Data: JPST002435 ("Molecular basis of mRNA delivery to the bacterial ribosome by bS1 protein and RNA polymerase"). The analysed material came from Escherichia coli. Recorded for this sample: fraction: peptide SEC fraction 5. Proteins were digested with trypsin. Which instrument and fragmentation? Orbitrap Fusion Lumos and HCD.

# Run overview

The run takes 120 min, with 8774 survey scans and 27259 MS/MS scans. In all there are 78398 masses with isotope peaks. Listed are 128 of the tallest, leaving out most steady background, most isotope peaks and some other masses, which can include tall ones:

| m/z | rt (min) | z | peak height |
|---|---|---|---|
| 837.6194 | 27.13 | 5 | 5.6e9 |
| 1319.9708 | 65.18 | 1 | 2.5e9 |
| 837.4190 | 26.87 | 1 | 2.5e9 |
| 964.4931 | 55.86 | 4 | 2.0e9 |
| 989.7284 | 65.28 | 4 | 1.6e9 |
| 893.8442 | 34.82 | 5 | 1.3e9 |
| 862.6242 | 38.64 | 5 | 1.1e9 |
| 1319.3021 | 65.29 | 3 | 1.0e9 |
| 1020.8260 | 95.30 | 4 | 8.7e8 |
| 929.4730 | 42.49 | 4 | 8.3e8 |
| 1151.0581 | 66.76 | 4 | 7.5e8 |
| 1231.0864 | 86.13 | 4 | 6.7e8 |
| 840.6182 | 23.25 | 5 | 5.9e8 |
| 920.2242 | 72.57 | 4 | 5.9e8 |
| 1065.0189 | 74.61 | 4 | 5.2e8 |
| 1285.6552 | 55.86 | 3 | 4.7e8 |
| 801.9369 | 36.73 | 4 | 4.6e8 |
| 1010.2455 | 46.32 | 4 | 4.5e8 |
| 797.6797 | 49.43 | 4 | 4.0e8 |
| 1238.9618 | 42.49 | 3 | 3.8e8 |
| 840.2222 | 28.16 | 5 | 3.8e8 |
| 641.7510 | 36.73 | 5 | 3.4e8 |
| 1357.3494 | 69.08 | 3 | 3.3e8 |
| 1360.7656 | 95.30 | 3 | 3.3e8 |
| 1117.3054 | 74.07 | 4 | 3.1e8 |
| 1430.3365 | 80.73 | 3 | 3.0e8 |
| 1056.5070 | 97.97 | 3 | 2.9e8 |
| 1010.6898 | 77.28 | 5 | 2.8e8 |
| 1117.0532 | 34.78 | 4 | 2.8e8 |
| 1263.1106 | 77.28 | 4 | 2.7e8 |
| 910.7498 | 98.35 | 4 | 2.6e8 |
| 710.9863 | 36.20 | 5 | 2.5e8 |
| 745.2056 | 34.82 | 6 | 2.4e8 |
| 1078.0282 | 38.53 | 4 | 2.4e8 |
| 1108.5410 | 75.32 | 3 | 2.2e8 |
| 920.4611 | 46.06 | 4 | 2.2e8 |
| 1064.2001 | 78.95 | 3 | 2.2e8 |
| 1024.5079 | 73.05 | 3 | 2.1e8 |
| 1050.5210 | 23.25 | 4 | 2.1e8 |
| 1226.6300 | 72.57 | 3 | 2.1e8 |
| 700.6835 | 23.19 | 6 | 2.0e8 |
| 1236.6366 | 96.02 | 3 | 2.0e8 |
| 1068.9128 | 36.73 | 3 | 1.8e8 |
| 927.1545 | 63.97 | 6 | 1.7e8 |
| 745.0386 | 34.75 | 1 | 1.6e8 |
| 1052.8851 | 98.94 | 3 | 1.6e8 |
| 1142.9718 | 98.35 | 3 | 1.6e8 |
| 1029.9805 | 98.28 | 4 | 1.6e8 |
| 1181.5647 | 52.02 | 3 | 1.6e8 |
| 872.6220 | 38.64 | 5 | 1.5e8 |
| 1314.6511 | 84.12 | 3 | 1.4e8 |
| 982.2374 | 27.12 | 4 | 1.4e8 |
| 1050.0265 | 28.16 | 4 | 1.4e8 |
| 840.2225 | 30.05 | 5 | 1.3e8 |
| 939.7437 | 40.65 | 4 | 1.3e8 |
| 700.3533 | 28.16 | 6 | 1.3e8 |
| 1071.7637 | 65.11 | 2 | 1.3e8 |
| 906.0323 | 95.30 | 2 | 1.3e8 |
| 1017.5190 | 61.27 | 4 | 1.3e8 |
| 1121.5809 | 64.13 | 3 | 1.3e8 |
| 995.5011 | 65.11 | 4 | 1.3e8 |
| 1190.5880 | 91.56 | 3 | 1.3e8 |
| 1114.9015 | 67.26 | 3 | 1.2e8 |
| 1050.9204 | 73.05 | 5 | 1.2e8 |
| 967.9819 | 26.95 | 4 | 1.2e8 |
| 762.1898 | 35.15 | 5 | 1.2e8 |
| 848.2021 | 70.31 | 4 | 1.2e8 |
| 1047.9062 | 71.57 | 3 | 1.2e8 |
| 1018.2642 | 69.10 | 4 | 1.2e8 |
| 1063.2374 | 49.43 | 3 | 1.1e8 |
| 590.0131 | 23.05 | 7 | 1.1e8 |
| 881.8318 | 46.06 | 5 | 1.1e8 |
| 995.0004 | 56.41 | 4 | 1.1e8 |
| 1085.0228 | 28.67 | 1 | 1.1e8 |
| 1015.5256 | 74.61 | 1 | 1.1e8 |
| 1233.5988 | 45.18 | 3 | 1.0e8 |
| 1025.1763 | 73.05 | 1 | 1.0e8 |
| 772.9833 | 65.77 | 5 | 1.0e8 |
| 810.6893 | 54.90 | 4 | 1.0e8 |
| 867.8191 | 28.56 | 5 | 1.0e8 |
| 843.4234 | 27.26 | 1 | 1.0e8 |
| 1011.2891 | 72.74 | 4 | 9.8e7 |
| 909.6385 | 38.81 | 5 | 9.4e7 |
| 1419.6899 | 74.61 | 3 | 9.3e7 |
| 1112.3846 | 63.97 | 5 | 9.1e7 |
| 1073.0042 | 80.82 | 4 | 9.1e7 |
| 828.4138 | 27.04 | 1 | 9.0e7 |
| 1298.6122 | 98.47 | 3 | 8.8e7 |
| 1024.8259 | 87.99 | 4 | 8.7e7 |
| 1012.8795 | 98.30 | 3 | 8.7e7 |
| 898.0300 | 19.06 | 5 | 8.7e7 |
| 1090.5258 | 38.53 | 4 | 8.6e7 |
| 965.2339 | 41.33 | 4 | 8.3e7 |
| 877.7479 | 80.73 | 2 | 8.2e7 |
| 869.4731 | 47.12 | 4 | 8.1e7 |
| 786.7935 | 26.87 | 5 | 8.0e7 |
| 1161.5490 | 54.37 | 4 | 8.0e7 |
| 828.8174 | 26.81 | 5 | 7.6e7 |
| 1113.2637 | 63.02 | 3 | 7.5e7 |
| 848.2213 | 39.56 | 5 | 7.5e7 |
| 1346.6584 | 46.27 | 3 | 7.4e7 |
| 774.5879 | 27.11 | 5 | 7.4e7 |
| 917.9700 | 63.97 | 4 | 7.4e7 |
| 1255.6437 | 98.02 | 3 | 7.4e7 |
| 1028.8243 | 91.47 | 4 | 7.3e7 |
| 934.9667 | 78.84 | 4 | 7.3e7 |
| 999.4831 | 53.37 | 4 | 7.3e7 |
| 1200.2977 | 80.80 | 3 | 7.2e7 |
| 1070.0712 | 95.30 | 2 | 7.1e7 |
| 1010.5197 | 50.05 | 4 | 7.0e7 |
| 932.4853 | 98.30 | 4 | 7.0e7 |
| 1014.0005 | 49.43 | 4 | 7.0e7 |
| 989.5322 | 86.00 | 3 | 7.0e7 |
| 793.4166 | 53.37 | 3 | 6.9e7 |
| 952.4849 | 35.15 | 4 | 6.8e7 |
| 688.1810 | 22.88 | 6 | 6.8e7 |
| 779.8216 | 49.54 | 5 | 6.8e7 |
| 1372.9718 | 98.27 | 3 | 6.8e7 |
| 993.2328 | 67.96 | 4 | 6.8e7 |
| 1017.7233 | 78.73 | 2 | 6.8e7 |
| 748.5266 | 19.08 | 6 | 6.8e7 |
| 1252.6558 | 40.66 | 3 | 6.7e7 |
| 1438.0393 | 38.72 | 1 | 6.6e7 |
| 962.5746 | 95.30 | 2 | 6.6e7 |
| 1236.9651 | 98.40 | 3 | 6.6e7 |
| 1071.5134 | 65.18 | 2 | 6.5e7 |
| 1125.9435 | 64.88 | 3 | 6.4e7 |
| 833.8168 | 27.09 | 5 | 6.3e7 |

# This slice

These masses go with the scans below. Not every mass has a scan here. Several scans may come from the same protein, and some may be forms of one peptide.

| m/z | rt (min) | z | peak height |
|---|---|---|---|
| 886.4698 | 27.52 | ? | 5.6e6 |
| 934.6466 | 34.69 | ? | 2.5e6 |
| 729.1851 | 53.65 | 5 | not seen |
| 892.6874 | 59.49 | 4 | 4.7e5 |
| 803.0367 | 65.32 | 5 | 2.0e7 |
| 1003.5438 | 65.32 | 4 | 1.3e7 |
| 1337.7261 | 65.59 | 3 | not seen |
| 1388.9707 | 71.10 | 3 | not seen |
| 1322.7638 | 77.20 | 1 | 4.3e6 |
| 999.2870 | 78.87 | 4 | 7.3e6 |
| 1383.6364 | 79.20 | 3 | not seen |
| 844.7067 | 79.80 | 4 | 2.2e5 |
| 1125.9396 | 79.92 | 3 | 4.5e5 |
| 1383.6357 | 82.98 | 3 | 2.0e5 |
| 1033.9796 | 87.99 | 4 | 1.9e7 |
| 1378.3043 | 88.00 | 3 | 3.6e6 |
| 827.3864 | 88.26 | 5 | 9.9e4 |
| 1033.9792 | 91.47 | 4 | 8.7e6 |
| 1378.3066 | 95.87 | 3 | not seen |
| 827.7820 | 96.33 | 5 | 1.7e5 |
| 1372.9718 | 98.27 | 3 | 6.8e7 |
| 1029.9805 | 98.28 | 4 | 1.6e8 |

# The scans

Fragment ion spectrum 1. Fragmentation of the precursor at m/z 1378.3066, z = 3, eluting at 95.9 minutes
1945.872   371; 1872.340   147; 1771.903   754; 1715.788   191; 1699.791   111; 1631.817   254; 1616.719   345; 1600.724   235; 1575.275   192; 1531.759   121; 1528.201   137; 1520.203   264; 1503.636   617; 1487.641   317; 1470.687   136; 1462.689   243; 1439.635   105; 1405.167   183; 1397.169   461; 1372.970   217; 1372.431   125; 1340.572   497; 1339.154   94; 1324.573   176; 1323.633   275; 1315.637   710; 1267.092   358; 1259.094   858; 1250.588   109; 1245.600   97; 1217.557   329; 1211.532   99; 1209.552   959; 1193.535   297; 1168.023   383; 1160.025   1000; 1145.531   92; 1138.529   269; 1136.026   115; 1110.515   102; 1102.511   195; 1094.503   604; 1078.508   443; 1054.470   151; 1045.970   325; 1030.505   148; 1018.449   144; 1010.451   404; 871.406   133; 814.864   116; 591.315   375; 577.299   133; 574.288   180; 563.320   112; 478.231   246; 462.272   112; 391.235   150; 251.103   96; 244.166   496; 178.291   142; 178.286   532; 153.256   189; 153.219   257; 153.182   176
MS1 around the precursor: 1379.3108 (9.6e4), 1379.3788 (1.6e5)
Peak identities: 244.166 is y2 +PK | 391.235 is y3 +F | 462.272 is y4 +A | 577.299 is y5 +D | 1078.508 is y9 | 1193.535 is y10 +D | 1340.572 is y11 +M(ox) | 1503.636 is y12 +Y | 1616.719 is y13 +L | 1715.788 is y14 +V | 1138.529 is b10 | 814.864 is b14++ | 871.406 is b15++ +L | 1010.451 is b17++ +YD | 1045.970 is b18++ +A | 1102.511 is b19++ +L | 1160.025 is b20++ +D | 1209.552 is b21++ +V | 1259.094 is b22++ +V | 1315.637 is b23++ +L | 1397.169 is b24++ +Y | 1470.687 is b25++ +M(ox) | 1528.201 is b26++ +D | 1439.635 is y12-CH4SO | 1250.588 is b22-NH3++
Possible sequences:
  TYLNGDHVTHPDFMLYDALDVVLYM(ox)DPMC(cam)LDAFPK	leaning, 65%
  TYLNGDHVTHPDFMLYDALDVVLYMDPM(ox)C(cam)LDAFPK	doubtful, 35%
Protein: Glutathione S-transferase class-mu 26 kDa isozyme (P08515, Schistosoma japonicum)

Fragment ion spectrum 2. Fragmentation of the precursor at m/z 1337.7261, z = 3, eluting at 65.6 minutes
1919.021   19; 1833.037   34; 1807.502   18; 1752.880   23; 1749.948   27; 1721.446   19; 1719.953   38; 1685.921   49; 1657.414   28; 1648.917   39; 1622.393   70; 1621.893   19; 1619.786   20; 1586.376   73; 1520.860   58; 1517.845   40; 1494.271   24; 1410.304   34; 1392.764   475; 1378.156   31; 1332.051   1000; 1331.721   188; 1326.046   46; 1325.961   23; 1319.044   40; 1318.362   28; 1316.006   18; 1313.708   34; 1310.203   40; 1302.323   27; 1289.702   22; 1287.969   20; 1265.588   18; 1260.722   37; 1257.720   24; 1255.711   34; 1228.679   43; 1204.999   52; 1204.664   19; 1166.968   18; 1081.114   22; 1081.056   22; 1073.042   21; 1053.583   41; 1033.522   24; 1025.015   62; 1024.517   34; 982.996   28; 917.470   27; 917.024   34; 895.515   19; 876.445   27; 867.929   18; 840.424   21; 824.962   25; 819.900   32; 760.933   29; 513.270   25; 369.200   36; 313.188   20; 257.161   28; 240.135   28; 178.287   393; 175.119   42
Peak identities: 175.119 is y1 +R | 369.200 is y3 +GH | 895.515 is y8 | 1053.583 is y10 +SA | 1392.764 is y13 +PEL | 1520.860 is y14 +K | 760.933 is y14++ | 1648.917 is y15 +Q | 824.962 is y15++ | 1719.953 is y16 +A | 1833.037 is y17 +L | 917.024 is y17++ | 1081.114 is y20++ +NTI | 1260.722 is y23++ +FIV | 1517.845 is y28++ | 1586.376 is y29++ +H | 1621.893 is y30++ +A | 1657.414 is y31++ +A | 1685.921 is y32++ +G | 1721.446 is y33++ +A | 1749.948 is y34++ +G | 513.270 is b5 | 840.424 is b10 | 819.900 is b17++ | 876.445 is b18++ +I | 982.996 is b20++ +VN | 1033.522 is b21++ +T | 1310.203 is b26++ | 1919.021 is b38++ | 867.929 is b18-NH3++ | 917.470 is b19-NH3++ | 1024.517 is b21-H2O++ | 1025.015 is b21-NH3++ | 1081.056 is b22-H2O++ | 1331.721 is precursor-H2O+++ | 1332.051 is precursor-NH3+++ | 257.161 is internal QK | 313.188 is internal LAQ | 1622.393 is y30++ iso1
Possible sequences:
  QEAALGAGAAHSEALNFIVNTILAQKPELSAQLTAIGHR	confident, 99%
Protein: Acetate kinase (ackA, P0A6A5)

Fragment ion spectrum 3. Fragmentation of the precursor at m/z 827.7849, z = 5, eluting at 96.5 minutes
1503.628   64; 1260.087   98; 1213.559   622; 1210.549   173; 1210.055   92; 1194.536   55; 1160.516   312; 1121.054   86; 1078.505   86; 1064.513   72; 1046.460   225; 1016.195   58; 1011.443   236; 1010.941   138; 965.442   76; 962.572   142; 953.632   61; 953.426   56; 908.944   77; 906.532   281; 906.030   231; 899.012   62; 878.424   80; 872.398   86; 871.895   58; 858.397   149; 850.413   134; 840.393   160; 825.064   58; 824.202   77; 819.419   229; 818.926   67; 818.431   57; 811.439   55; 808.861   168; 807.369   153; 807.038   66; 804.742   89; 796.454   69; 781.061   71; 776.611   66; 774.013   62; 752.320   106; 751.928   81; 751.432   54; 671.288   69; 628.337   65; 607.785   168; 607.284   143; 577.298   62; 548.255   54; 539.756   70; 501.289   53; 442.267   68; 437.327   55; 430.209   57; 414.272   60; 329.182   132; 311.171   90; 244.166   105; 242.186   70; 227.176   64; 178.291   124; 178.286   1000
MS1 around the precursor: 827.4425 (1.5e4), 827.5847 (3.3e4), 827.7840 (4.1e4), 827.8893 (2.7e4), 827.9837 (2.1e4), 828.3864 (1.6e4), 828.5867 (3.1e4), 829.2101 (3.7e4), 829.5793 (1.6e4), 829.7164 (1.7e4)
Peak identities: 244.166 is y2 +PK | 577.298 is y5 +DAF | 850.413 is y7 +C(cam)L | 1078.505 is y9 +PM | 539.756 is y9++ | 1503.628 is y12 +YM(ox)D | 752.320 is y12++ | 808.861 is y13++ +L | 858.397 is y14++ +V | 965.442 is y16++ +DV | 807.369 is y34^5 | 871.895 is b15++ | 953.426 is b16++ +Y | 1010.941 is b17++ +D | 1046.460 is b18++ +A | 1160.516 is b20++ +LD | 774.013 is b20+++ | 1210.055 is b21++ +V | 807.038 is b21+++ | 872.398 is b15++ iso1 | 1011.443 is b17++ iso1 | 1210.549 is b21++ iso1
Possible sequences:
  TYLN(deam)GDHVTHPDFMLYDALDVVLYM(ox)DPMC(cam)LDAFPK isolated at M+1	fairly confident, 90%
Protein: Glutathione S-transferase class-mu 26 kDa isozyme (P08515, Schistosoma japonicum)

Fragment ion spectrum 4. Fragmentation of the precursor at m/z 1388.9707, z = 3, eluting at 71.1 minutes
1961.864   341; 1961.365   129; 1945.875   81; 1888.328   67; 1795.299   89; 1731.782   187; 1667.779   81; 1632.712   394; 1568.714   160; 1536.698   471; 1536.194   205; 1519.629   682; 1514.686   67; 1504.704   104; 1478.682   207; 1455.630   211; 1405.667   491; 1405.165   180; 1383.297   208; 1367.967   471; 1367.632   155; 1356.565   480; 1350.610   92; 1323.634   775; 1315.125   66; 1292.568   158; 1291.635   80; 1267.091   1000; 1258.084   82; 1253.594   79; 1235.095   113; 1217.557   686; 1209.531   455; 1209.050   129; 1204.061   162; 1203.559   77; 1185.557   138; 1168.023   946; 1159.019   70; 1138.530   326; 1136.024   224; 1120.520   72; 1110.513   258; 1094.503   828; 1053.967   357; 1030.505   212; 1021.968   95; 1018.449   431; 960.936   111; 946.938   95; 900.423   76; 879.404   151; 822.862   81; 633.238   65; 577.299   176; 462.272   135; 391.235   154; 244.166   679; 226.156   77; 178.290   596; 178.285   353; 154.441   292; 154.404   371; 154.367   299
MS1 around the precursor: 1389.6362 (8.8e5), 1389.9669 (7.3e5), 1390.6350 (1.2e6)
Peak identities: 244.166 is y2 +PK | 391.235 is y3 +F | 462.272 is y4 +A | 577.299 is y5 +D | 1356.565 is y11 | 1519.629 is y12 +Y | 1632.712 is y13 +L | 1731.782 is y14 +V | 1945.875 is y16 +DV | 900.423 is b8 | 1138.530 is b10 +TH | 1350.610 is b12 +PD | 822.862 is b14++ +FM(ox) | 879.404 is b15++ +L | 960.936 is b16++ +Y | 1018.449 is b17++ +D | 1053.967 is b18++ +A | 1168.023 is b20++ +LD | 1217.557 is b21++ +V | 1267.091 is b22++ +V | 1323.634 is b23++ +L | 1405.165 is b24++ +Y | 1961.365 is b33++ | 226.156 is y2-H2O | 1120.520 is b10-H2O | 1159.019 is b20-H2O++ | 1209.050 is b21-NH3++ | 1258.084 is b22-H2O++ | 1315.125 is b23-NH3++ | 1367.632 is precursor-CH4SO+++ | 1383.297 is precursor-NH3+++ | 1367.967 is precursor-CH4SO+++ iso1 | 1405.667 is b24++ iso1 | 1961.864 is b33++ iso1
Possible sequences:
  TYLNGDHVTHPDFM(ox)LYDALDVVLYMDPM(diox)C(cam)LDAFPK	leaning, 80%
  TYLNGDHVTHPDFM(ox)LYDALDVVLYM(diox)DPMC(cam)LDAFPK	doubtful, 5%
Protein: Glutathione S-transferase class-mu 26 kDa isozyme (P08515, Schistosoma japonicum)

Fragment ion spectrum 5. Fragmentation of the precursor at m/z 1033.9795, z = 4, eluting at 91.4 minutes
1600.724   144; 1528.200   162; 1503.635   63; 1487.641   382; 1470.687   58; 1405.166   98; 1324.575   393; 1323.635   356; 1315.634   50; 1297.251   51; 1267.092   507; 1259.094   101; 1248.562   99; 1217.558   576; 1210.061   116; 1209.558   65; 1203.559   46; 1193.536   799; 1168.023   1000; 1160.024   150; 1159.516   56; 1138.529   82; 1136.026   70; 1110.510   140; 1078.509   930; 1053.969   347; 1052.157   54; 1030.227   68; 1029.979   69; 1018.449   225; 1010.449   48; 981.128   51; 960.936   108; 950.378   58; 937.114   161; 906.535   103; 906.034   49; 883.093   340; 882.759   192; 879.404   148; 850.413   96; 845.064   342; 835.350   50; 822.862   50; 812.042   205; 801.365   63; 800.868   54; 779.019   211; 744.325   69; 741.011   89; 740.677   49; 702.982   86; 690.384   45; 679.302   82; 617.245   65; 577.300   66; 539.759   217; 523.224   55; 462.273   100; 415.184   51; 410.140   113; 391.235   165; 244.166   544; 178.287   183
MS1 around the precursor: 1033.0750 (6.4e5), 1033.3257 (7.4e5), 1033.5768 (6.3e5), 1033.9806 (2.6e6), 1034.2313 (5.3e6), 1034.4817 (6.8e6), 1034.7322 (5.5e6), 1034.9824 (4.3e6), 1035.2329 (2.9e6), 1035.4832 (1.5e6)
Peak identities: 244.166 is y2 +PK | 391.235 is y3 +F | 462.273 is y4 +A | 577.300 is y5 +D | 690.384 is y6 +L | 850.413 is y7 +C(cam) | 1078.509 is y9 +PM | 539.759 is y9++ | 1193.536 is y10 +D | 1324.575 is y11 +M | 1487.641 is y12 +Y | 744.325 is y12++ | 1600.724 is y13 +L | 800.868 is y13++ | 1138.529 is b10 | 822.862 is b14++ | 879.404 is b15++ +L | 960.936 is b16++ +Y | 1018.449 is b17++ +D | 679.302 is b17+++ | 1053.969 is b18++ +A | 702.982 is b18+++ | 1110.510 is b19++ +L | 740.677 is b19+++ | 1168.023 is b20++ +D | 779.019 is b20+++ | 1217.558 is b21++ +V | 812.042 is b21+++ | 1267.092 is b22++ +V | 845.064 is b22+++ | 1323.635 is b23++ +L | 882.759 is b23+++ | 1405.166 is b24++ +Y | 937.114 is b24+++ | 1470.687 is b25++ +M | 1528.200 is b26++ +D | 1297.251 is b33+++ | 1159.516 is b20-NH3++ | 410.140 is internal DFM(ox) | 415.184 is internal DALD | 523.224 is internal DFM(ox)L | 617.245 is internal PMC(cam)LD | 741.011 is b19+++ iso1 | 801.365 is y13++ iso1 | 883.093 is b23+++ iso1 | 1160.024 is b20-NH3++ iso1
Possible sequences:
  TYLNGDHVTHPDFM(ox)LYDALDVVLYMDPMC(cam)LDAFPK	confident, 99%
Protein: Glutathione S-transferase class-mu 26 kDa isozyme (P08515, Schistosoma japonicum)

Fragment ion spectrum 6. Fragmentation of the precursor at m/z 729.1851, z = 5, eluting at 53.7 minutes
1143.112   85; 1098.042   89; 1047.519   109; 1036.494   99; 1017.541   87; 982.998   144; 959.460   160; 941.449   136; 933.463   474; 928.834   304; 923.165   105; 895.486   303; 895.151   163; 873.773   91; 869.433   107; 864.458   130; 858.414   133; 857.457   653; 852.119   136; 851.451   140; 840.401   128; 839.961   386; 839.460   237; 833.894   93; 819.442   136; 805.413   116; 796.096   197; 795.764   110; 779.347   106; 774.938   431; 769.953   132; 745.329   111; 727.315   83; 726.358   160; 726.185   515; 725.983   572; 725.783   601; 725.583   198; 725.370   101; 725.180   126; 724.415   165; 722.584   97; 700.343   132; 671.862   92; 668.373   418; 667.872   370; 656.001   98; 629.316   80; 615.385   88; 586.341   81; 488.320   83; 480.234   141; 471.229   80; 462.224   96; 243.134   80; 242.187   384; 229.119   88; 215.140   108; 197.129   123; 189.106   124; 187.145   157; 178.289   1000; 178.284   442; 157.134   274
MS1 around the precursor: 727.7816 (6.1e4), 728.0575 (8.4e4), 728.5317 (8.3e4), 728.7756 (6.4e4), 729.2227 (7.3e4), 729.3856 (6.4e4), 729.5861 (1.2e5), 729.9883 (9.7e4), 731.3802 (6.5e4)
Peak identities: 615.385 is y5 | 586.341 is y10++ | 667.872 is y11++ +Y | 724.415 is y12++ +L | 774.938 is y13++ +T | 839.460 is y14++ +E | 1017.541 is y17++ +EQV | 795.764 is y20+++ +THI | 819.442 is y21+++ +A | 857.457 is y22+++ +N | 895.151 is y23+++ +I | 928.834 is y24+++ +T | 745.329 is b7 | 858.414 is b8 +I | 959.460 is b9 +T | 480.234 is b9++ | 629.316 is b12++ +INA | 869.433 is b16++ | 933.463 is b17++ +Q | 982.998 is b18++ +V | 1047.519 is b19++ +E | 1098.042 is b20++ +T | 727.315 is b7-H2O | 840.401 is b8-H2O | 941.449 is b9-H2O | 471.229 is b9-H2O++ | 725.583 is precursor-H2O^5 | 725.783 is precursor-NH3^5 | 187.145 is internal IT-CO | 197.129 is internal IT-H2O | 215.140 is internal IT | 229.119 is internal VE | 242.187 is internal KI | 243.134 is internal IE | 668.373 is y11++ iso1 | 725.983 is precursor-NH3^5 iso1 | 726.185 is precursor-NH3^5 iso2 | 796.096 is y20+++ iso1 | 839.961 is y14++ iso1 | 895.486 is y23+++ iso1
Possible sequences:
  GNYHSVSITINATHIEQVETLYEELGKIDIVR	fairly confident, 90%
Protein: UPF0250 protein YbeD (ybeD, P0A8J6)

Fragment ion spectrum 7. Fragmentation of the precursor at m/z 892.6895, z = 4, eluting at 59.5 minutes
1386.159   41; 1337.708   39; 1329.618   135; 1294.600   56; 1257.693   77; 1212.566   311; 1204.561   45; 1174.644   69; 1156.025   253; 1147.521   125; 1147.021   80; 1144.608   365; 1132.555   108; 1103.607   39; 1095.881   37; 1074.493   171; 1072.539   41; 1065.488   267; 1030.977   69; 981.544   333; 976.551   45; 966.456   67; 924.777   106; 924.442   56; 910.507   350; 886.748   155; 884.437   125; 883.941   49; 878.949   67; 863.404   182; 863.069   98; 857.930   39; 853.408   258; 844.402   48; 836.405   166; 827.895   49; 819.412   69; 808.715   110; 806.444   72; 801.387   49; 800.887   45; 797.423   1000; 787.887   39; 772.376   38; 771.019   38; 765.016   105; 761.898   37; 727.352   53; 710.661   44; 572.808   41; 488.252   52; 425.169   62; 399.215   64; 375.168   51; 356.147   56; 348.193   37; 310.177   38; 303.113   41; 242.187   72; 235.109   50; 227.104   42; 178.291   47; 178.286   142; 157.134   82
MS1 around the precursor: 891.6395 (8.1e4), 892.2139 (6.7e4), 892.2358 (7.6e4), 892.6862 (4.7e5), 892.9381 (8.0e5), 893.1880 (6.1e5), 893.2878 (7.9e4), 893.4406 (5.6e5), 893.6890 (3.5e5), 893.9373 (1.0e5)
Peak identities: 310.177 is y2 +YK | 797.423 is y6 | 399.215 is y6++ | 910.507 is y7 +L | 981.544 is y8 +A | 1144.608 is y9 +Y | 572.808 is y9++ | 1257.693 is y10 +L | 836.405 is y20+++ | 787.887 is b14++ | 853.408 is b15++ +M | 966.456 is b17++ +PE | 1030.977 is b18++ +E | 1074.493 is b19++ +S | 1156.025 is b20++ +Y | 771.019 is b20+++ | 1212.566 is b21++ +L | 808.715 is b21+++ | 863.069 is b22+++ +Y | 1329.618 is b23++ +A | 886.748 is b23+++ | 1386.159 is b24++ +L | 924.442 is b24+++ | 227.104 is b2-NH3 | 844.402 is b15-H2O++ | 1065.488 is b19-H2O++ | 1147.021 is b20-H2O++ | 1147.521 is b20-NH3++ | 235.109 is internal YA | 348.193 is internal LYA | 356.147 is internal PEE | 375.168 is internal PYN | 488.252 is internal LPYN | 863.404 is b22+++ iso1 | 924.777 is b24+++ iso1
Possible sequences:
  DKNVAVFDTAFHQTMPEESYLYALPYNLYK	fairly confident, 90%
Protein: Acetate kinase (ackA, P0A6A5)

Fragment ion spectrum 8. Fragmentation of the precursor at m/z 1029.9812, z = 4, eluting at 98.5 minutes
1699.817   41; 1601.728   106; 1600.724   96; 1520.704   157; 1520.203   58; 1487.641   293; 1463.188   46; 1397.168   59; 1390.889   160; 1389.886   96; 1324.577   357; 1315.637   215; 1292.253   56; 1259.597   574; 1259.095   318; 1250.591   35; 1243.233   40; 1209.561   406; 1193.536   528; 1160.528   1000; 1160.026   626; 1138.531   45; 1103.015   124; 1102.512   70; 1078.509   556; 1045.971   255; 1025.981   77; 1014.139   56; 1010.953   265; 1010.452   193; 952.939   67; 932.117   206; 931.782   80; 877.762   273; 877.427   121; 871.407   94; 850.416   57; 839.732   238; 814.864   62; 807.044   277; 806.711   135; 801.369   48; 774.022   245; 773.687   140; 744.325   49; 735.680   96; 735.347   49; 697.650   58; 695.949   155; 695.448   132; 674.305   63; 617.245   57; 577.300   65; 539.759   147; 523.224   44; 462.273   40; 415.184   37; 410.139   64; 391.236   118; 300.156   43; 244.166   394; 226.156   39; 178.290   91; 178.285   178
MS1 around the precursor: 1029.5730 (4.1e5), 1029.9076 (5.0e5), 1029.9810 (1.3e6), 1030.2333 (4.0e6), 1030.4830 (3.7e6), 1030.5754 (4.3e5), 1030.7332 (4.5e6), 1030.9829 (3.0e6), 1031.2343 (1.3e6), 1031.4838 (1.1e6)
Relative to scan 5, the neutral mass is about 15.99 Da lighter. The peaks in common include that scan's y7, y9, y9++, y10, y11, y12, y12++ and y13. Shifted by that mass, divided by the ion's charge: scan 5's b14++ to 814.864, b15++ to 871.407, b16++ to 952.939, b17++ to 1010.452, b18++ to 1045.971.
Peak identities: 244.166 is y2 +PK | 391.236 is y3 +F | 462.273 is y4 +A | 577.300 is y5 +D | 850.416 is y7 +C(cam)L | 1078.509 is y9 +PM | 539.759 is y9++ | 1193.536 is y10 +D | 1324.577 is y11 +M | 1487.641 is y12 +Y | 744.325 is y12++ | 1600.724 is y13 +L | 1138.531 is b10 | 814.864 is b14++ | 871.407 is b15++ +L | 952.939 is b16++ +Y | 1010.452 is b17++ +D | 1045.971 is b18++ +A | 697.650 is b18+++ | 1102.512 is b19++ +L | 735.347 is b19+++ | 1160.026 is b20++ +D | 773.687 is b20+++ | 1209.561 is b21++ +V | 806.711 is b21+++ | 1259.095 is b22++ +V | 839.732 is b22+++ | 1315.637 is b23++ +L | 877.427 is b23+++ | 1397.168 is b24++ +Y | 931.782 is b24+++ | 1520.203 is b26++ +MD | 226.156 is y2-H2O | 1250.591 is b22-NH3++ | 300.156 is internal DAL | 410.139 is internal YMD | 415.184 is internal DALD | 523.224 is internal MLYD | 617.245 is internal PMC(cam)LD | 735.680 is b19+++ iso1 | 774.022 is b20+++ iso1 | 807.044 is b21+++ iso1 | 877.762 is b23+++ iso1 | 932.117 is b24+++ iso1 | 1010.953 is b17++ iso1 | 1103.015 is b19++ iso1 | 1160.528 is b20++ iso1 | 1259.597 is b22++ iso1 | 1520.704 is b26++ iso1 | 1601.728 is y13 iso1
Possible sequences:
  TYLNGDHVTHPDFMLYDALDVVLYMDPMC(cam)LDAFPK	confident, 99%
Protein: Glutathione S-transferase class-mu 26 kDa isozyme (P08515, Schistosoma japonicum)

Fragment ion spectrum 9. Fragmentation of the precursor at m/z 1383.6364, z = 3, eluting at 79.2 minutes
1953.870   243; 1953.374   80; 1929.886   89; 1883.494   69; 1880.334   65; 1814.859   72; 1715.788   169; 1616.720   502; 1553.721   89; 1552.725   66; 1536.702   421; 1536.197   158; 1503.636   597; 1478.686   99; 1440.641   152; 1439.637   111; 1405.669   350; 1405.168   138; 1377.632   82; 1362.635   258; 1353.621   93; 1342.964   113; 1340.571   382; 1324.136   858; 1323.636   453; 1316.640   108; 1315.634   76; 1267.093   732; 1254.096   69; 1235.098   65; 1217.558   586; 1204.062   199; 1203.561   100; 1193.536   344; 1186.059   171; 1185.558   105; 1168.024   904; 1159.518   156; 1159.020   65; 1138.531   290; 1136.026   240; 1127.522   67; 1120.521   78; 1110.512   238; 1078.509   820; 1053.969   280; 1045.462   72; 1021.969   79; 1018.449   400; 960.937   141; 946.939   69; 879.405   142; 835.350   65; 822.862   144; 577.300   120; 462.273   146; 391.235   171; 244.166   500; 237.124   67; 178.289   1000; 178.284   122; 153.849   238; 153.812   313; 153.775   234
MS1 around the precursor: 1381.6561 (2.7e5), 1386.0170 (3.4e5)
Against scan 5, this peptide measures about 16.00 Da heavier. The peaks in common include scan 5's b23++, b24++, y2, y3, y4, y5, y9 and y10. Shifted by that mass, divided by the ion's charge: scan 5's b25++ to 1478.686, b26++ to 1536.197, y11 to 1340.571, y12 to 1503.636, y13 to 1616.720.
Peak identities: 244.166 is y2 +PK | 391.235 is y3 +F | 462.273 is y4 +A | 577.300 is y5 +D | 1078.509 is y9 | 1193.536 is y10 +D | 1340.571 is y11 +M(ox) | 1503.636 is y12 +Y | 1616.720 is y13 +L | 1715.788 is y14 +V | 1814.859 is y15 +V | 1929.886 is y16 +D | 1138.531 is b10 | 822.862 is b14++ | 879.405 is b15++ +L | 960.937 is b16++ +Y | 1018.449 is b17++ +D | 1053.969 is b18++ +A | 1110.512 is b19++ +L | 1168.024 is b20++ +D | 1217.558 is b21++ +V | 1267.093 is b22++ +V | 1323.636 is b23++ +L | 1405.168 is b24++ +Y | 1478.686 is b25++ +M(ox) | 1536.197 is b26++ +D | 1953.374 is b33++ | 1439.637 is y12-CH4SO | 1552.725 is y13-CH4SO | 1120.521 is b10-H2O | 1045.462 is b18-NH3++ | 1159.020 is b20-H2O++ | 1159.518 is b20-NH3++ | 237.124 is a2 | 1377.632 is precursor-H2O+++ | 1324.136 is b23++ iso1 | 1405.669 is b24++ iso1 | 1440.641 is y12-CH4SO iso1 | 1536.702 is b26++ iso1 | 1553.721 is y13-CH4SO iso1 | 1953.870 is b33++ iso1
Possible sequences:
  TYLNGDHVTHPDFM(ox)LYDALDVVLYM(ox)DPMC(cam)LDAFPK	confident, 99%
Protein: Glutathione S-transferase class-mu 26 kDa isozyme (P08515, Schistosoma japonicum)

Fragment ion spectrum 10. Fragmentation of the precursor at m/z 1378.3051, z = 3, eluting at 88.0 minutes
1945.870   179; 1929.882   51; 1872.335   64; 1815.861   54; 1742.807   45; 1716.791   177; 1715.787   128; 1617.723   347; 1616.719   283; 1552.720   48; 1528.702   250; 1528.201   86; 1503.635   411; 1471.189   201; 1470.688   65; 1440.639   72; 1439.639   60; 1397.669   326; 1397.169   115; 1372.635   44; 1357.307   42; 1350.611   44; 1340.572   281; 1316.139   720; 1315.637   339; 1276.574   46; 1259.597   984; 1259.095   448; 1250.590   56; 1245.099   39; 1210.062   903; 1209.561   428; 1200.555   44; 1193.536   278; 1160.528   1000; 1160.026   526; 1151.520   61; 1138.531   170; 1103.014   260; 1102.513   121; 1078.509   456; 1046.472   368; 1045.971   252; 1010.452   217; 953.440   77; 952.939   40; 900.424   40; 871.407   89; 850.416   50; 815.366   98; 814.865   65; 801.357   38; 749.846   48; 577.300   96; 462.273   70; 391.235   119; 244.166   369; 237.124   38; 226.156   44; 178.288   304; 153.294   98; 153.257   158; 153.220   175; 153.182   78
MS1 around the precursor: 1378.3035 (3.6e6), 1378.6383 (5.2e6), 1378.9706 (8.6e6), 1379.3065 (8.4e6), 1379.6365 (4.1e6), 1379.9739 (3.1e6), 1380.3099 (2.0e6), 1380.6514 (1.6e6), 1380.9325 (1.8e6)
Same neutral mass as scan 5, at another charge, but 3 min earlier. A modification may sit on another residue here, which would move the fragments between the two sites. Recurring here: that scan's b26++, y2, y3, y4, y5, y7, y9 and y10.
Peak identities: 244.166 is y2 +PK | 391.235 is y3 +F | 462.273 is y4 +A | 577.300 is y5 +D | 850.416 is y7 +C(cam)L | 1078.509 is y9 +PM | 1193.536 is y10 +D | 1340.572 is y11 +M(ox) | 1503.635 is y12 +Y | 1616.719 is y13 +L | 1715.787 is y14 +V | 1929.882 is y16 +DV | 801.357 is b7 | 900.424 is b8 +V | 1138.531 is b10 +TH | 1350.611 is b12 +PD | 814.865 is b14++ +FM | 871.407 is b15++ +L | 952.939 is b16++ +Y | 1010.452 is b17++ +D | 1045.971 is b18++ +A | 1102.513 is b19++ +L | 1160.026 is b20++ +D | 1209.561 is b21++ +V | 1259.095 is b22++ +V | 1315.637 is b23++ +L | 1397.169 is b24++ +Y | 1470.688 is b25++ +M(ox) | 1528.201 is b26++ +D | 226.156 is y2-H2O | 1276.574 is y11-CH4SO | 1439.639 is y12-CH4SO | 1552.720 is y13-CH4SO | 1151.520 is b20-NH3++ | 1200.555 is b21-H2O++ | 1250.590 is b22-NH3++ | 237.124 is a2 | 1372.635 is precursor-NH3+++ | 815.366 is b14++ iso1 | 953.440 is b16++ iso1 | 1046.472 is b18++ iso1 | 1103.014 is b19++ iso1 | 1160.528 is b20++ iso1 | 1210.062 is b21++ iso1 | 1259.597 is b22++ iso1 | 1316.139 is b23++ iso1 | 1397.669 is b24++ iso1 | 1440.639 is y12-CH4SO iso1 | 1471.189 is b25++ iso1 | 1528.702 is b26++ iso1 | 1617.723 is y13 iso1 | 1716.791 is y14 iso1
Possible sequences:
  TYLNGDHVTHPDFMLYDALDVVLYM(ox)DPMC(cam)LDAFPK	confident, 99%
Protein: Glutathione S-transferase class-mu 26 kDa isozyme (P08515, Schistosoma japonicum)

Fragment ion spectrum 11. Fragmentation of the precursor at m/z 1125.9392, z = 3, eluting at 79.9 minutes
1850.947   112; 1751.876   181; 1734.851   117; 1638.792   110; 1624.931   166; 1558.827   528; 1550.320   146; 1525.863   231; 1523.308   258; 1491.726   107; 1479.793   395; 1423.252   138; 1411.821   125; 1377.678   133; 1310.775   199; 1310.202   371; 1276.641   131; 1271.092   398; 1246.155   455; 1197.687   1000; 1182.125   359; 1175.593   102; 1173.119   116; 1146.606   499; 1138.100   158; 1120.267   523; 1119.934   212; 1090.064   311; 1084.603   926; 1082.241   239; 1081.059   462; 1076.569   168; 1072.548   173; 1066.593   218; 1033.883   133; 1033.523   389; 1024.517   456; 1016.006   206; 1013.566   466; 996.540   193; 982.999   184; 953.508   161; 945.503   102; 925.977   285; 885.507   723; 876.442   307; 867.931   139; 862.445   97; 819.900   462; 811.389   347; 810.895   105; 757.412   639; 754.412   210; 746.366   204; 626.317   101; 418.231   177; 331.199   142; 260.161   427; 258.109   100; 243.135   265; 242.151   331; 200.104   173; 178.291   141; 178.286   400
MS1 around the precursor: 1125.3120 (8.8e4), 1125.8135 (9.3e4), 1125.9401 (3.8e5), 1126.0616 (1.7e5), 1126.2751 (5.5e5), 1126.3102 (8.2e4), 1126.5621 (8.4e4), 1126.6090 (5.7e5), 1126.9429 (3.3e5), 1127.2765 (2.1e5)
Against scan 2, this peptide measures about 635.36 Da lighter. The peaks in common include that scan's b17++, b18++, b20++, b21++ and b26++. Shifted by that mass: scan 2's y8 to 260.161 (y2 here), y10 to 418.231 (y4 here), y13 to 757.412 (y7 here), y14 to 885.507 (y8 here), y15 to 1013.566 (y9 here).
Peak identities: 260.161 is y2 +QL | 331.199 is y3 +A | 418.231 is y4 +S | 757.412 is y7 +PEL | 885.507 is y8 +K | 1013.566 is y9 +Q | 1084.603 is y10 +A | 1197.687 is y11 +L | 1310.775 is y12 +I | 1411.821 is y13 +T | 1525.863 is y14 +N | 1624.931 is y15 +V | 258.109 is b2 +QE | 1377.678 is b15 | 1491.726 is b16 +N | 746.366 is b16++ | 1638.792 is b17 +F | 819.900 is b17++ | 1751.876 is b18 +I | 876.442 is b18++ | 1850.947 is b19 +V | 925.977 is b19++ | 982.999 is b20++ +N | 1033.523 is b21++ +T | 1090.064 is b22++ +I | 1146.606 is b23++ +L | 1182.125 is b24++ +A | 1246.155 is b25++ +Q | 1310.202 is b26++ +K | 1423.252 is b28++ +PE | 1479.793 is b29++ +L | 1523.308 is b30++ +S | 1558.827 is b31++ +A | 242.151 is y2-H2O | 243.135 is y2-NH3 | 996.540 is y9-NH3 | 1066.593 is y10-H2O | 810.895 is b17-H2O++ | 811.389 is b17-NH3++ | 1734.851 is b18-NH3 | 867.931 is b18-NH3++ | 1024.517 is b21-H2O++ | 1081.059 is b22-H2O++ | 1138.100 is b23-NH3++ | 1173.119 is b24-H2O++ | 1550.320 is b31-NH3++ | 1119.934 is precursor-H2O+++ | 1120.267 is precursor-NH3+++ | 200.104 is internal AQ | 626.317 is internal PELSAQ
Possible sequences:
  QEAALGAGAAHSEALNFIVNTILAQKPELSAQL	confident, 99%
Protein: Acetate kinase (ackA, P0A6A5)

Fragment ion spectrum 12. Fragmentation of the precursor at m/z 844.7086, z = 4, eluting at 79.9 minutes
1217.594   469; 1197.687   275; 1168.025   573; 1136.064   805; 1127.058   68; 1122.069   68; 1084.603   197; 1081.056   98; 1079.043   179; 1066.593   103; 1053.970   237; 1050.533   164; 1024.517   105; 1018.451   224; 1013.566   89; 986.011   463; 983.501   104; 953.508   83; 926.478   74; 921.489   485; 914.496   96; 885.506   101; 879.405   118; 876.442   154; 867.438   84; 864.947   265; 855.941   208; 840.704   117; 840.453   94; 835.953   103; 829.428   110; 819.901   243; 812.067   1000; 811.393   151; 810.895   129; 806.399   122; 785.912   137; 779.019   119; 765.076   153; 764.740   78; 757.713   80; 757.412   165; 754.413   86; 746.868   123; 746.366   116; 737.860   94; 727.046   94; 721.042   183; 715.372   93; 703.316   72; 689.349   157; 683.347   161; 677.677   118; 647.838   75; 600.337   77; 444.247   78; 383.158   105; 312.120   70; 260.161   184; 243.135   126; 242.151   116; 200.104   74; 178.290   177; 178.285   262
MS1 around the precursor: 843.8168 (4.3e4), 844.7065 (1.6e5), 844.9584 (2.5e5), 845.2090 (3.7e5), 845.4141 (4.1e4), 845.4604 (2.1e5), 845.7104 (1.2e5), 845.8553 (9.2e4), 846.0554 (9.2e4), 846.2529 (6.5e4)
Same neutral mass as scan 11, at another charge and at about the same time. The peaks in common include that scan's b17++, b18++, y2, y7, y8, y9, y10 and y11.
Peak identities: 260.161 is y2 +QL | 757.412 is y7 | 885.506 is y8 +K | 1013.566 is y9 +Q | 1084.603 is y10 +A | 1197.687 is y11 +L | 689.349 is b15++ | 746.366 is b16++ +N | 819.901 is b17++ +F | 876.442 is b18++ +I | 242.151 is y2-H2O | 243.135 is y2-NH3 | 1066.593 is y10-H2O | 312.120 is b3-NH3 | 383.158 is b4-NH3 | 810.895 is b17-H2O++ | 811.393 is b17-NH3++ | 867.438 is b18-H2O++ | 1024.517 is b21-H2O++ | 1081.056 is b22-H2O++ | 840.453 is precursor-NH3++++ | 200.104 is internal AGA | 746.868 is b16++ iso1 | 840.704 is precursor-NH3++++ iso1
Possible sequences:
  QEAALGAGAAHSEALNFIVNTILAQKPELSAQL	fairly confident, 90%
Protein: Acetate kinase (ackA, P0A6A5)

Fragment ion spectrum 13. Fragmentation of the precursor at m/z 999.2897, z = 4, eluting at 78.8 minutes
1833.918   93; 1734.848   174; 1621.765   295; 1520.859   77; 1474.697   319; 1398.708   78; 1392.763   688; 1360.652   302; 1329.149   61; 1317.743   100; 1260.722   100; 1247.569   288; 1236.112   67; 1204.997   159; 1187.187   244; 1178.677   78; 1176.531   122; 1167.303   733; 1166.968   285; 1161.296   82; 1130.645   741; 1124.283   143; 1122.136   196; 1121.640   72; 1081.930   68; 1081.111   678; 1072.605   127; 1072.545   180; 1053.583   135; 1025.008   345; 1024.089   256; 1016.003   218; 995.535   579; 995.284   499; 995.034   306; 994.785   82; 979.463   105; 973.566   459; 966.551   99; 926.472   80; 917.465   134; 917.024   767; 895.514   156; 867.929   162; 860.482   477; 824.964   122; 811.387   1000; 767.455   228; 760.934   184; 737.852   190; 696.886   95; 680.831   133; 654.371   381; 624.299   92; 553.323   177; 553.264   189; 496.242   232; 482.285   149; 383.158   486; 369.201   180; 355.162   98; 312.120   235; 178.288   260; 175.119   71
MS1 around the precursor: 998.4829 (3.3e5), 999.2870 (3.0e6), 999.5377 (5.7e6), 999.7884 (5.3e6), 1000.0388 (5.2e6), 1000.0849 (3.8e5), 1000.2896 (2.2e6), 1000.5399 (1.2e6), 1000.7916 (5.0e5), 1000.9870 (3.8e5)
Compared with scan 2, the neutral mass is about 17.03 Da lighter. The peaks in common include scan 2's y10, y13, y14, y14++, y15++, y17++, y20++ and y23++. Moved by the same mass, divided by the ion's charge: scan 2's b5 to 496.242, b17++ to 811.387, b18++ to 867.929, b21++ to 1025.008.
Peak identities: 175.119 is y1 +R | 369.201 is y3 +GH | 482.285 is y4 +I | 553.323 is y5 +A | 654.371 is y6 +T | 767.455 is y7 +L | 895.514 is y8 +Q | 966.551 is y9 +A | 1053.583 is y10 +S | 1392.763 is y13 +PEL | 696.886 is y13++ | 1520.859 is y14 +K | 760.934 is y14++ | 824.964 is y15++ +Q | 860.482 is y16++ +A | 917.024 is y17++ +L | 973.566 is y18++ +I | 1024.089 is y19++ +T | 1081.111 is y20++ +N | 1130.645 is y21++ +V | 1187.187 is y22++ +I | 1260.722 is y23++ +F | 1317.743 is y24++ +N | 1124.283 is y32+++ | 1166.968 is y34+++ +GA | 312.120 is b3 +(pyro)-QEA | 383.158 is b4 +A | 496.242 is b5 +L | 553.264 is b6 +G | 624.299 is b7 +A | 1176.531 is b13 | 1247.569 is b14 +A | 1360.652 is b15 +L | 680.831 is b15++ | 1474.697 is b16 +N | 737.852 is b16++ | 1621.765 is b17 +F | 811.387 is b17++ | 1734.848 is b18 +I | 867.929 is b18++ | 1833.918 is b19 +V | 917.465 is b19++ | 1025.008 is b21++ +NT | 1072.605 is y20-NH3++ | 1121.640 is y21-H2O++ | 1122.136 is y21-NH3++ | 1178.677 is y22-NH3++ | 1016.003 is b21-H2O++ | 1072.545 is b22-H2O++ | 355.162 is a4 | 994.785 is precursor-H2O++++ | 995.034 is precursor-NH3++++ | 995.284 is precursor-NH3++++ iso1 | 995.535 is precursor-NH3++++ iso2 | 1167.303 is y34+++ iso1
Possible sequences:
  (pyro)-QEAALGAGAAHSEALNFIVNTILAQKPELSAQLTAIGHR	confident, 99%
Protein: Acetate kinase (ackA, P0A6A5)

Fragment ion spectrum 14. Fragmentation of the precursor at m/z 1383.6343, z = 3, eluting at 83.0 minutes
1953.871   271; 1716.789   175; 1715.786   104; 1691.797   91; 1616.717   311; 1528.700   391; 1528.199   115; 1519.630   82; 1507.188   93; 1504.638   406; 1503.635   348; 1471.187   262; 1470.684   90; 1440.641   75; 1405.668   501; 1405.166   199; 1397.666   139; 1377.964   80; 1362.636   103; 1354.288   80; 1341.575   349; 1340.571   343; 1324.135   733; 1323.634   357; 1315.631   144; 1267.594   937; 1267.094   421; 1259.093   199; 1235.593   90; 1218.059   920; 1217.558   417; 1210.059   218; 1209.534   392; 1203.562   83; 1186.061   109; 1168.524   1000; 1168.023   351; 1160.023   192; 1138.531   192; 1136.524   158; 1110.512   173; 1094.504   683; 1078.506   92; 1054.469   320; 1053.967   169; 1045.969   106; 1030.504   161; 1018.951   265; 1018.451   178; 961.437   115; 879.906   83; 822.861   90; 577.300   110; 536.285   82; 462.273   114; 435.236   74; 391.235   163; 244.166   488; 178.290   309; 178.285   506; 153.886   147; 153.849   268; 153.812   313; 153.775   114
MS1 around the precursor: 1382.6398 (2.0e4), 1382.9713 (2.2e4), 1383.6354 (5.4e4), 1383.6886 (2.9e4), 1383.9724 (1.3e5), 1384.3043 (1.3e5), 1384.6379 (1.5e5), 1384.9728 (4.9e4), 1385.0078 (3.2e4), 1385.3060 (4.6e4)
The same precursor as scan 9, but 4 min later. A modification may sit on another residue here, which would move the fragments between the two sites. Recurring here: scan 9's y2, y3, y4, y5, y11, y12, y13 and y14.
Peak identities: 244.166 is y2 +PK | 391.235 is y3 +F | 462.273 is y4 +A | 577.300 is y5 +D | 1094.504 is y9 | 1209.534 is y10 +D | 1340.571 is y11 +M | 1503.635 is y12 +Y | 1616.717 is y13 +L | 1715.786 is y14 +V | 1138.531 is b10 | 1235.593 is b11 +P | 822.861 is b14++ +DFM(ox) | 1018.451 is b17++ +LYD | 1053.967 is b18++ +A | 1110.512 is b19++ +L | 1168.023 is b20++ +D | 1217.558 is b21++ +V | 1267.094 is b22++ +V | 1323.634 is b23++ +L | 1405.166 is b24++ +Y | 1470.684 is b25++ +M | 1528.199 is b26++ +D | 1030.504 is y9-CH4SO | 1377.964 is precursor-NH3+++ | 435.236 is internal VTHP | 1018.951 is b17++ iso1 | 1054.469 is b18++ iso1 | 1218.059 is b21++ iso1 | 1267.594 is b22++ iso1 | 1324.135 is b23++ iso1 | 1341.575 is y11 iso1 | 1405.668 is b24++ iso1 | 1471.187 is b25++ iso1 | 1504.638 is y12 iso1 | 1528.700 is b26++ iso1 | 1716.789 is y14 iso1
Possible sequences:
  TYLNGDHVTHPDFM(ox)LYDALDVVLYMDPM(ox)C(cam)LDAFPK	confident, 98%
Protein: Glutathione S-transferase class-mu 26 kDa isozyme (P08515, Schistosoma japonicum)

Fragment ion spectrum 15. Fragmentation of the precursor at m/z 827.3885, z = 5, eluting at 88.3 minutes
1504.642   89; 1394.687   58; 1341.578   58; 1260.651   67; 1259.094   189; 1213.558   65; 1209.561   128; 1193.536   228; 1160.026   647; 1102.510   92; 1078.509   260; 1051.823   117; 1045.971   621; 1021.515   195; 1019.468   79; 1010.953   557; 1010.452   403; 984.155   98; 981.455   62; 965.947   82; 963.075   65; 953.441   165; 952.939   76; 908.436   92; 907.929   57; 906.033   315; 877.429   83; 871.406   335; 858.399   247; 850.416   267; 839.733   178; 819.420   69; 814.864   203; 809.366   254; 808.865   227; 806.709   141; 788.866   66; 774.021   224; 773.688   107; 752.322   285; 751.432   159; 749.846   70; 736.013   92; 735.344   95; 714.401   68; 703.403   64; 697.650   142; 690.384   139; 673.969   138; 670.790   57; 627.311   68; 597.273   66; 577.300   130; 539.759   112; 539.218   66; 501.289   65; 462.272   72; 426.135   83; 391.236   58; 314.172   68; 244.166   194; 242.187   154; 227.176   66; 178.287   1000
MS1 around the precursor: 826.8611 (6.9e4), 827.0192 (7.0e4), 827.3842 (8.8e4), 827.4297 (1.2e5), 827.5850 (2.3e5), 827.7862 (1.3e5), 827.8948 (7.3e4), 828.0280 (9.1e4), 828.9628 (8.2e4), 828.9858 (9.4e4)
The same neutral mass as scan 10, at another charge and at about the same time. The peaks in common include that scan's b22++, y2, y3, y4, y5, y7, y9 and y10.
Peak identities: 244.166 is y2 +PK | 391.236 is y3 +F | 462.272 is y4 +A | 577.300 is y5 +D | 690.384 is y6 +L | 850.416 is y7 +C(cam) | 981.455 is y8 +M | 1078.509 is y9 +P | 539.759 is y9++ | 1193.536 is y10 +D | 597.273 is y10++ | 670.790 is y11++ +M(ox) | 752.322 is y12++ +Y | 808.865 is y13++ +L | 858.399 is y14++ +V | 907.929 is y15++ +V | 814.864 is b14++ | 871.406 is b15++ +L | 952.939 is b16++ +Y | 1010.452 is b17++ +D | 673.969 is b17+++ | 1045.971 is b18++ +A | 697.650 is b18+++ | 1102.510 is b19++ +L | 735.344 is b19+++ | 1160.026 is b20++ +D | 773.688 is b20+++ | 1209.561 is b21++ +V | 806.709 is b21+++ | 1259.094 is b22++ +V | 839.733 is b22+++ | 877.429 is b23+++ +L | 314.172 is internal DVV | 426.135 is internal YM(ox)D | 539.218 is internal LYM(ox)D | 774.021 is b20+++ iso1 | 809.366 is y13++ iso1 | 908.436 is y15++ iso1 | 953.441 is b16++ iso1 | 1010.953 is b17++ iso1
Possible sequences:
  TYLNGDHVTHPDFMLYDALDVVLYM(ox)DPMC(cam)LDAFPK	confident, 99%
Protein: Glutathione S-transferase class-mu 26 kDa isozyme (P08515, Schistosoma japonicum)

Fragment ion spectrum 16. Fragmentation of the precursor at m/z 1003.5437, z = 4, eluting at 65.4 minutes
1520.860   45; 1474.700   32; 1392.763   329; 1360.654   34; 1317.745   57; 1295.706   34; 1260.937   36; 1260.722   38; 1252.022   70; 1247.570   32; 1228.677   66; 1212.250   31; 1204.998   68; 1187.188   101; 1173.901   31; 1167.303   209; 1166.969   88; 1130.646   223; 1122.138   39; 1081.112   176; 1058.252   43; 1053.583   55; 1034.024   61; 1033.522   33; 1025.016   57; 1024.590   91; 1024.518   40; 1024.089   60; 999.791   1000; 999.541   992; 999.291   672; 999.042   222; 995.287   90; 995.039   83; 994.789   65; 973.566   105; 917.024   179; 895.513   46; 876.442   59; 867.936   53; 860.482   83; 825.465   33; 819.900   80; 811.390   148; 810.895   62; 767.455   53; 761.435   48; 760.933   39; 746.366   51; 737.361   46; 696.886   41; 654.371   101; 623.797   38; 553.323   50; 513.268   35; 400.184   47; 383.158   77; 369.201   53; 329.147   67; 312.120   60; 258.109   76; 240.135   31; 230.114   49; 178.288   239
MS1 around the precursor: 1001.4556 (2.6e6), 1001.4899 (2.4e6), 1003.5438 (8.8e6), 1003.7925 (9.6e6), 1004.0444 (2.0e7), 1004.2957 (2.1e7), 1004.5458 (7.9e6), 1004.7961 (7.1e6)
The same neutral mass as scan 2, at another charge and at about the same time. Recurring here: scan 2's y8, y10, y13, y14, y14++, y17++, y20++ and y23++.
Peak identities: 369.201 is y3 +GHR | 553.323 is y5 +AI | 654.371 is y6 +T | 767.455 is y7 +L | 895.513 is y8 +Q | 1053.583 is y10 +SA | 1295.706 is y12 +EL | 1392.763 is y13 +P | 696.886 is y13++ | 1520.860 is y14 +K | 760.933 is y14++ | 860.482 is y16++ +AQ | 917.024 is y17++ +L | 973.566 is y18++ +I | 1024.089 is y19++ +T | 1081.112 is y20++ +N | 1130.646 is y21++ +V | 1187.188 is y22++ +I | 1260.722 is y23++ +F | 1317.745 is y24++ +N | 1166.969 is y34+++ | 1252.022 is y37+++ +AAL | 258.109 is b2 +QE | 329.147 is b3 +A | 400.184 is b4 +A | 513.268 is b5 +L | 746.366 is b16++ | 819.900 is b17++ +F | 876.442 is b18++ +I | 1033.522 is b21++ +VNT | 1122.138 is y21-NH3++ | 312.120 is b3-NH3 | 383.158 is b4-NH3 | 1247.570 is b14-NH3 | 623.797 is b14-H2O++ | 1360.654 is b15-NH3 | 1474.700 is b16-NH3 | 737.361 is b16-H2O++ | 810.895 is b17-H2O++ | 811.390 is b17-NH3++ | 867.936 is b18-NH3++ | 1024.518 is b21-H2O++ | 1025.016 is b21-NH3++ | 230.114 is a2 | 999.042 is precursor-H2O++++ | 999.291 is precursor-NH3++++ | 761.435 is y14++ iso1 | 999.541 is precursor-NH3++++ iso1 | 999.791 is precursor-NH3++++ iso2 | 1024.590 is y19++ iso1 | 1034.024 is b21++ iso1 | 1167.303 is y34+++ iso1
Possible sequences:
  QEAALGAGAAHSEALNFIVNTILAQKPELSAQLTAIGHR	confident, 99%
Protein: Acetate kinase (ackA, P0A6A5)

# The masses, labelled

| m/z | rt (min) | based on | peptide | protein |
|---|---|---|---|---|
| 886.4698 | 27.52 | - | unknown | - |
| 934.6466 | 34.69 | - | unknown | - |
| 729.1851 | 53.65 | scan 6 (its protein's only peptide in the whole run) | GNYHSVSITINATHIEQVETLYEELGKIDIVR | ybeD (rests on one peptide) |
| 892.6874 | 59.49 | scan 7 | DKNVAVFDTAFHQTMPEESYLYALPYNLYK | ackA |
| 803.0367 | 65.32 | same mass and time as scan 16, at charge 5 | QEAALGAGAAHSEALNFIVNTILAQKPELSAQLTAIGHR | ackA |
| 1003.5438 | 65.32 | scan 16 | QEAALGAGAAHSEALNFIVNTILAQKPELSAQLTAIGHR | ackA |
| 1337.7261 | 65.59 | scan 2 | QEAALGAGAAHSEALNFIVNTILAQKPELSAQLTAIGHR | ackA |
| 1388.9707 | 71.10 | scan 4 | TYLNGDHVTHPDFM(ox)LYDALDVVLYMDPM(diox)C(cam)LDAFPK (site uncertain) | Glutathione S-transferase class-mu 26 kDa isozyme (P08515) |
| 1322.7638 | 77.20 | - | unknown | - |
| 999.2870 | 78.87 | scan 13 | (pyro)-QEAALGAGAAHSEALNFIVNTILAQKPELSAQLTAIGHR | ackA |
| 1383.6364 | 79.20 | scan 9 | TYLNGDHVTHPDFM(ox)LYDALDVVLYM(ox)DPMC(cam)LDAFPK | Glutathione S-transferase class-mu 26 kDa isozyme (P08515) |
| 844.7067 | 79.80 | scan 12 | QEAALGAGAAHSEALNFIVNTILAQKPELSAQL | ackA |
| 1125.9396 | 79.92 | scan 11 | QEAALGAGAAHSEALNFIVNTILAQKPELSAQL | ackA |
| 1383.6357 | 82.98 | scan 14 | TYLNGDHVTHPDFM(ox)LYDALDVVLYMDPM(ox)C(cam)LDAFPK | Glutathione S-transferase class-mu 26 kDa isozyme (P08515) |
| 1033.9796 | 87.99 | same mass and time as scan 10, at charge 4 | TYLNGDHVTHPDFMLYDALDVVLYM(ox)DPMC(cam)LDAFPK | Glutathione S-transferase class-mu 26 kDa isozyme (P08515) |
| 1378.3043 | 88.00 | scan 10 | TYLNGDHVTHPDFMLYDALDVVLYM(ox)DPMC(cam)LDAFPK | Glutathione S-transferase class-mu 26 kDa isozyme (P08515) |
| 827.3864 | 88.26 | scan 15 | TYLNGDHVTHPDFMLYDALDVVLYM(ox)DPMC(cam)LDAFPK | Glutathione S-transferase class-mu 26 kDa isozyme (P08515) |
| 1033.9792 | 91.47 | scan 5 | TYLNGDHVTHPDFM(ox)LYDALDVVLYMDPMC(cam)LDAFPK | Glutathione S-transferase class-mu 26 kDa isozyme (P08515) |
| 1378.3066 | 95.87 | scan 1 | TYLNGDHVTHPDFMLYDALDVVLYM(ox)DPMC(cam)LDAFPK (site uncertain) | Glutathione S-transferase class-mu 26 kDa isozyme (P08515) |
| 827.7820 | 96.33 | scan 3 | TYLN(deam)GDHVTHPDFMLYDALDVVLYM(ox)DPMC(cam)LDAFPK isolated at M+1 | Glutathione S-transferase class-mu 26 kDa isozyme (P08515) |
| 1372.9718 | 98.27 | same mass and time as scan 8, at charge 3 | TYLNGDHVTHPDFMLYDALDVVLYMDPMC(cam)LDAFPK | Glutathione S-transferase class-mu 26 kDa isozyme (P08515) |
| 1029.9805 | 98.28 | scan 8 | TYLNGDHVTHPDFMLYDALDVVLYMDPMC(cam)LDAFPK | Glutathione S-transferase class-mu 26 kDa isozyme (P08515) |

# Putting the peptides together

- Scans 2, 7, 11, 12, 13 and 16: 3 peptides of Acetate kinase (ackA, P0A6A5). These scans cover residues 53-91 and 143-172 of its 400 residues.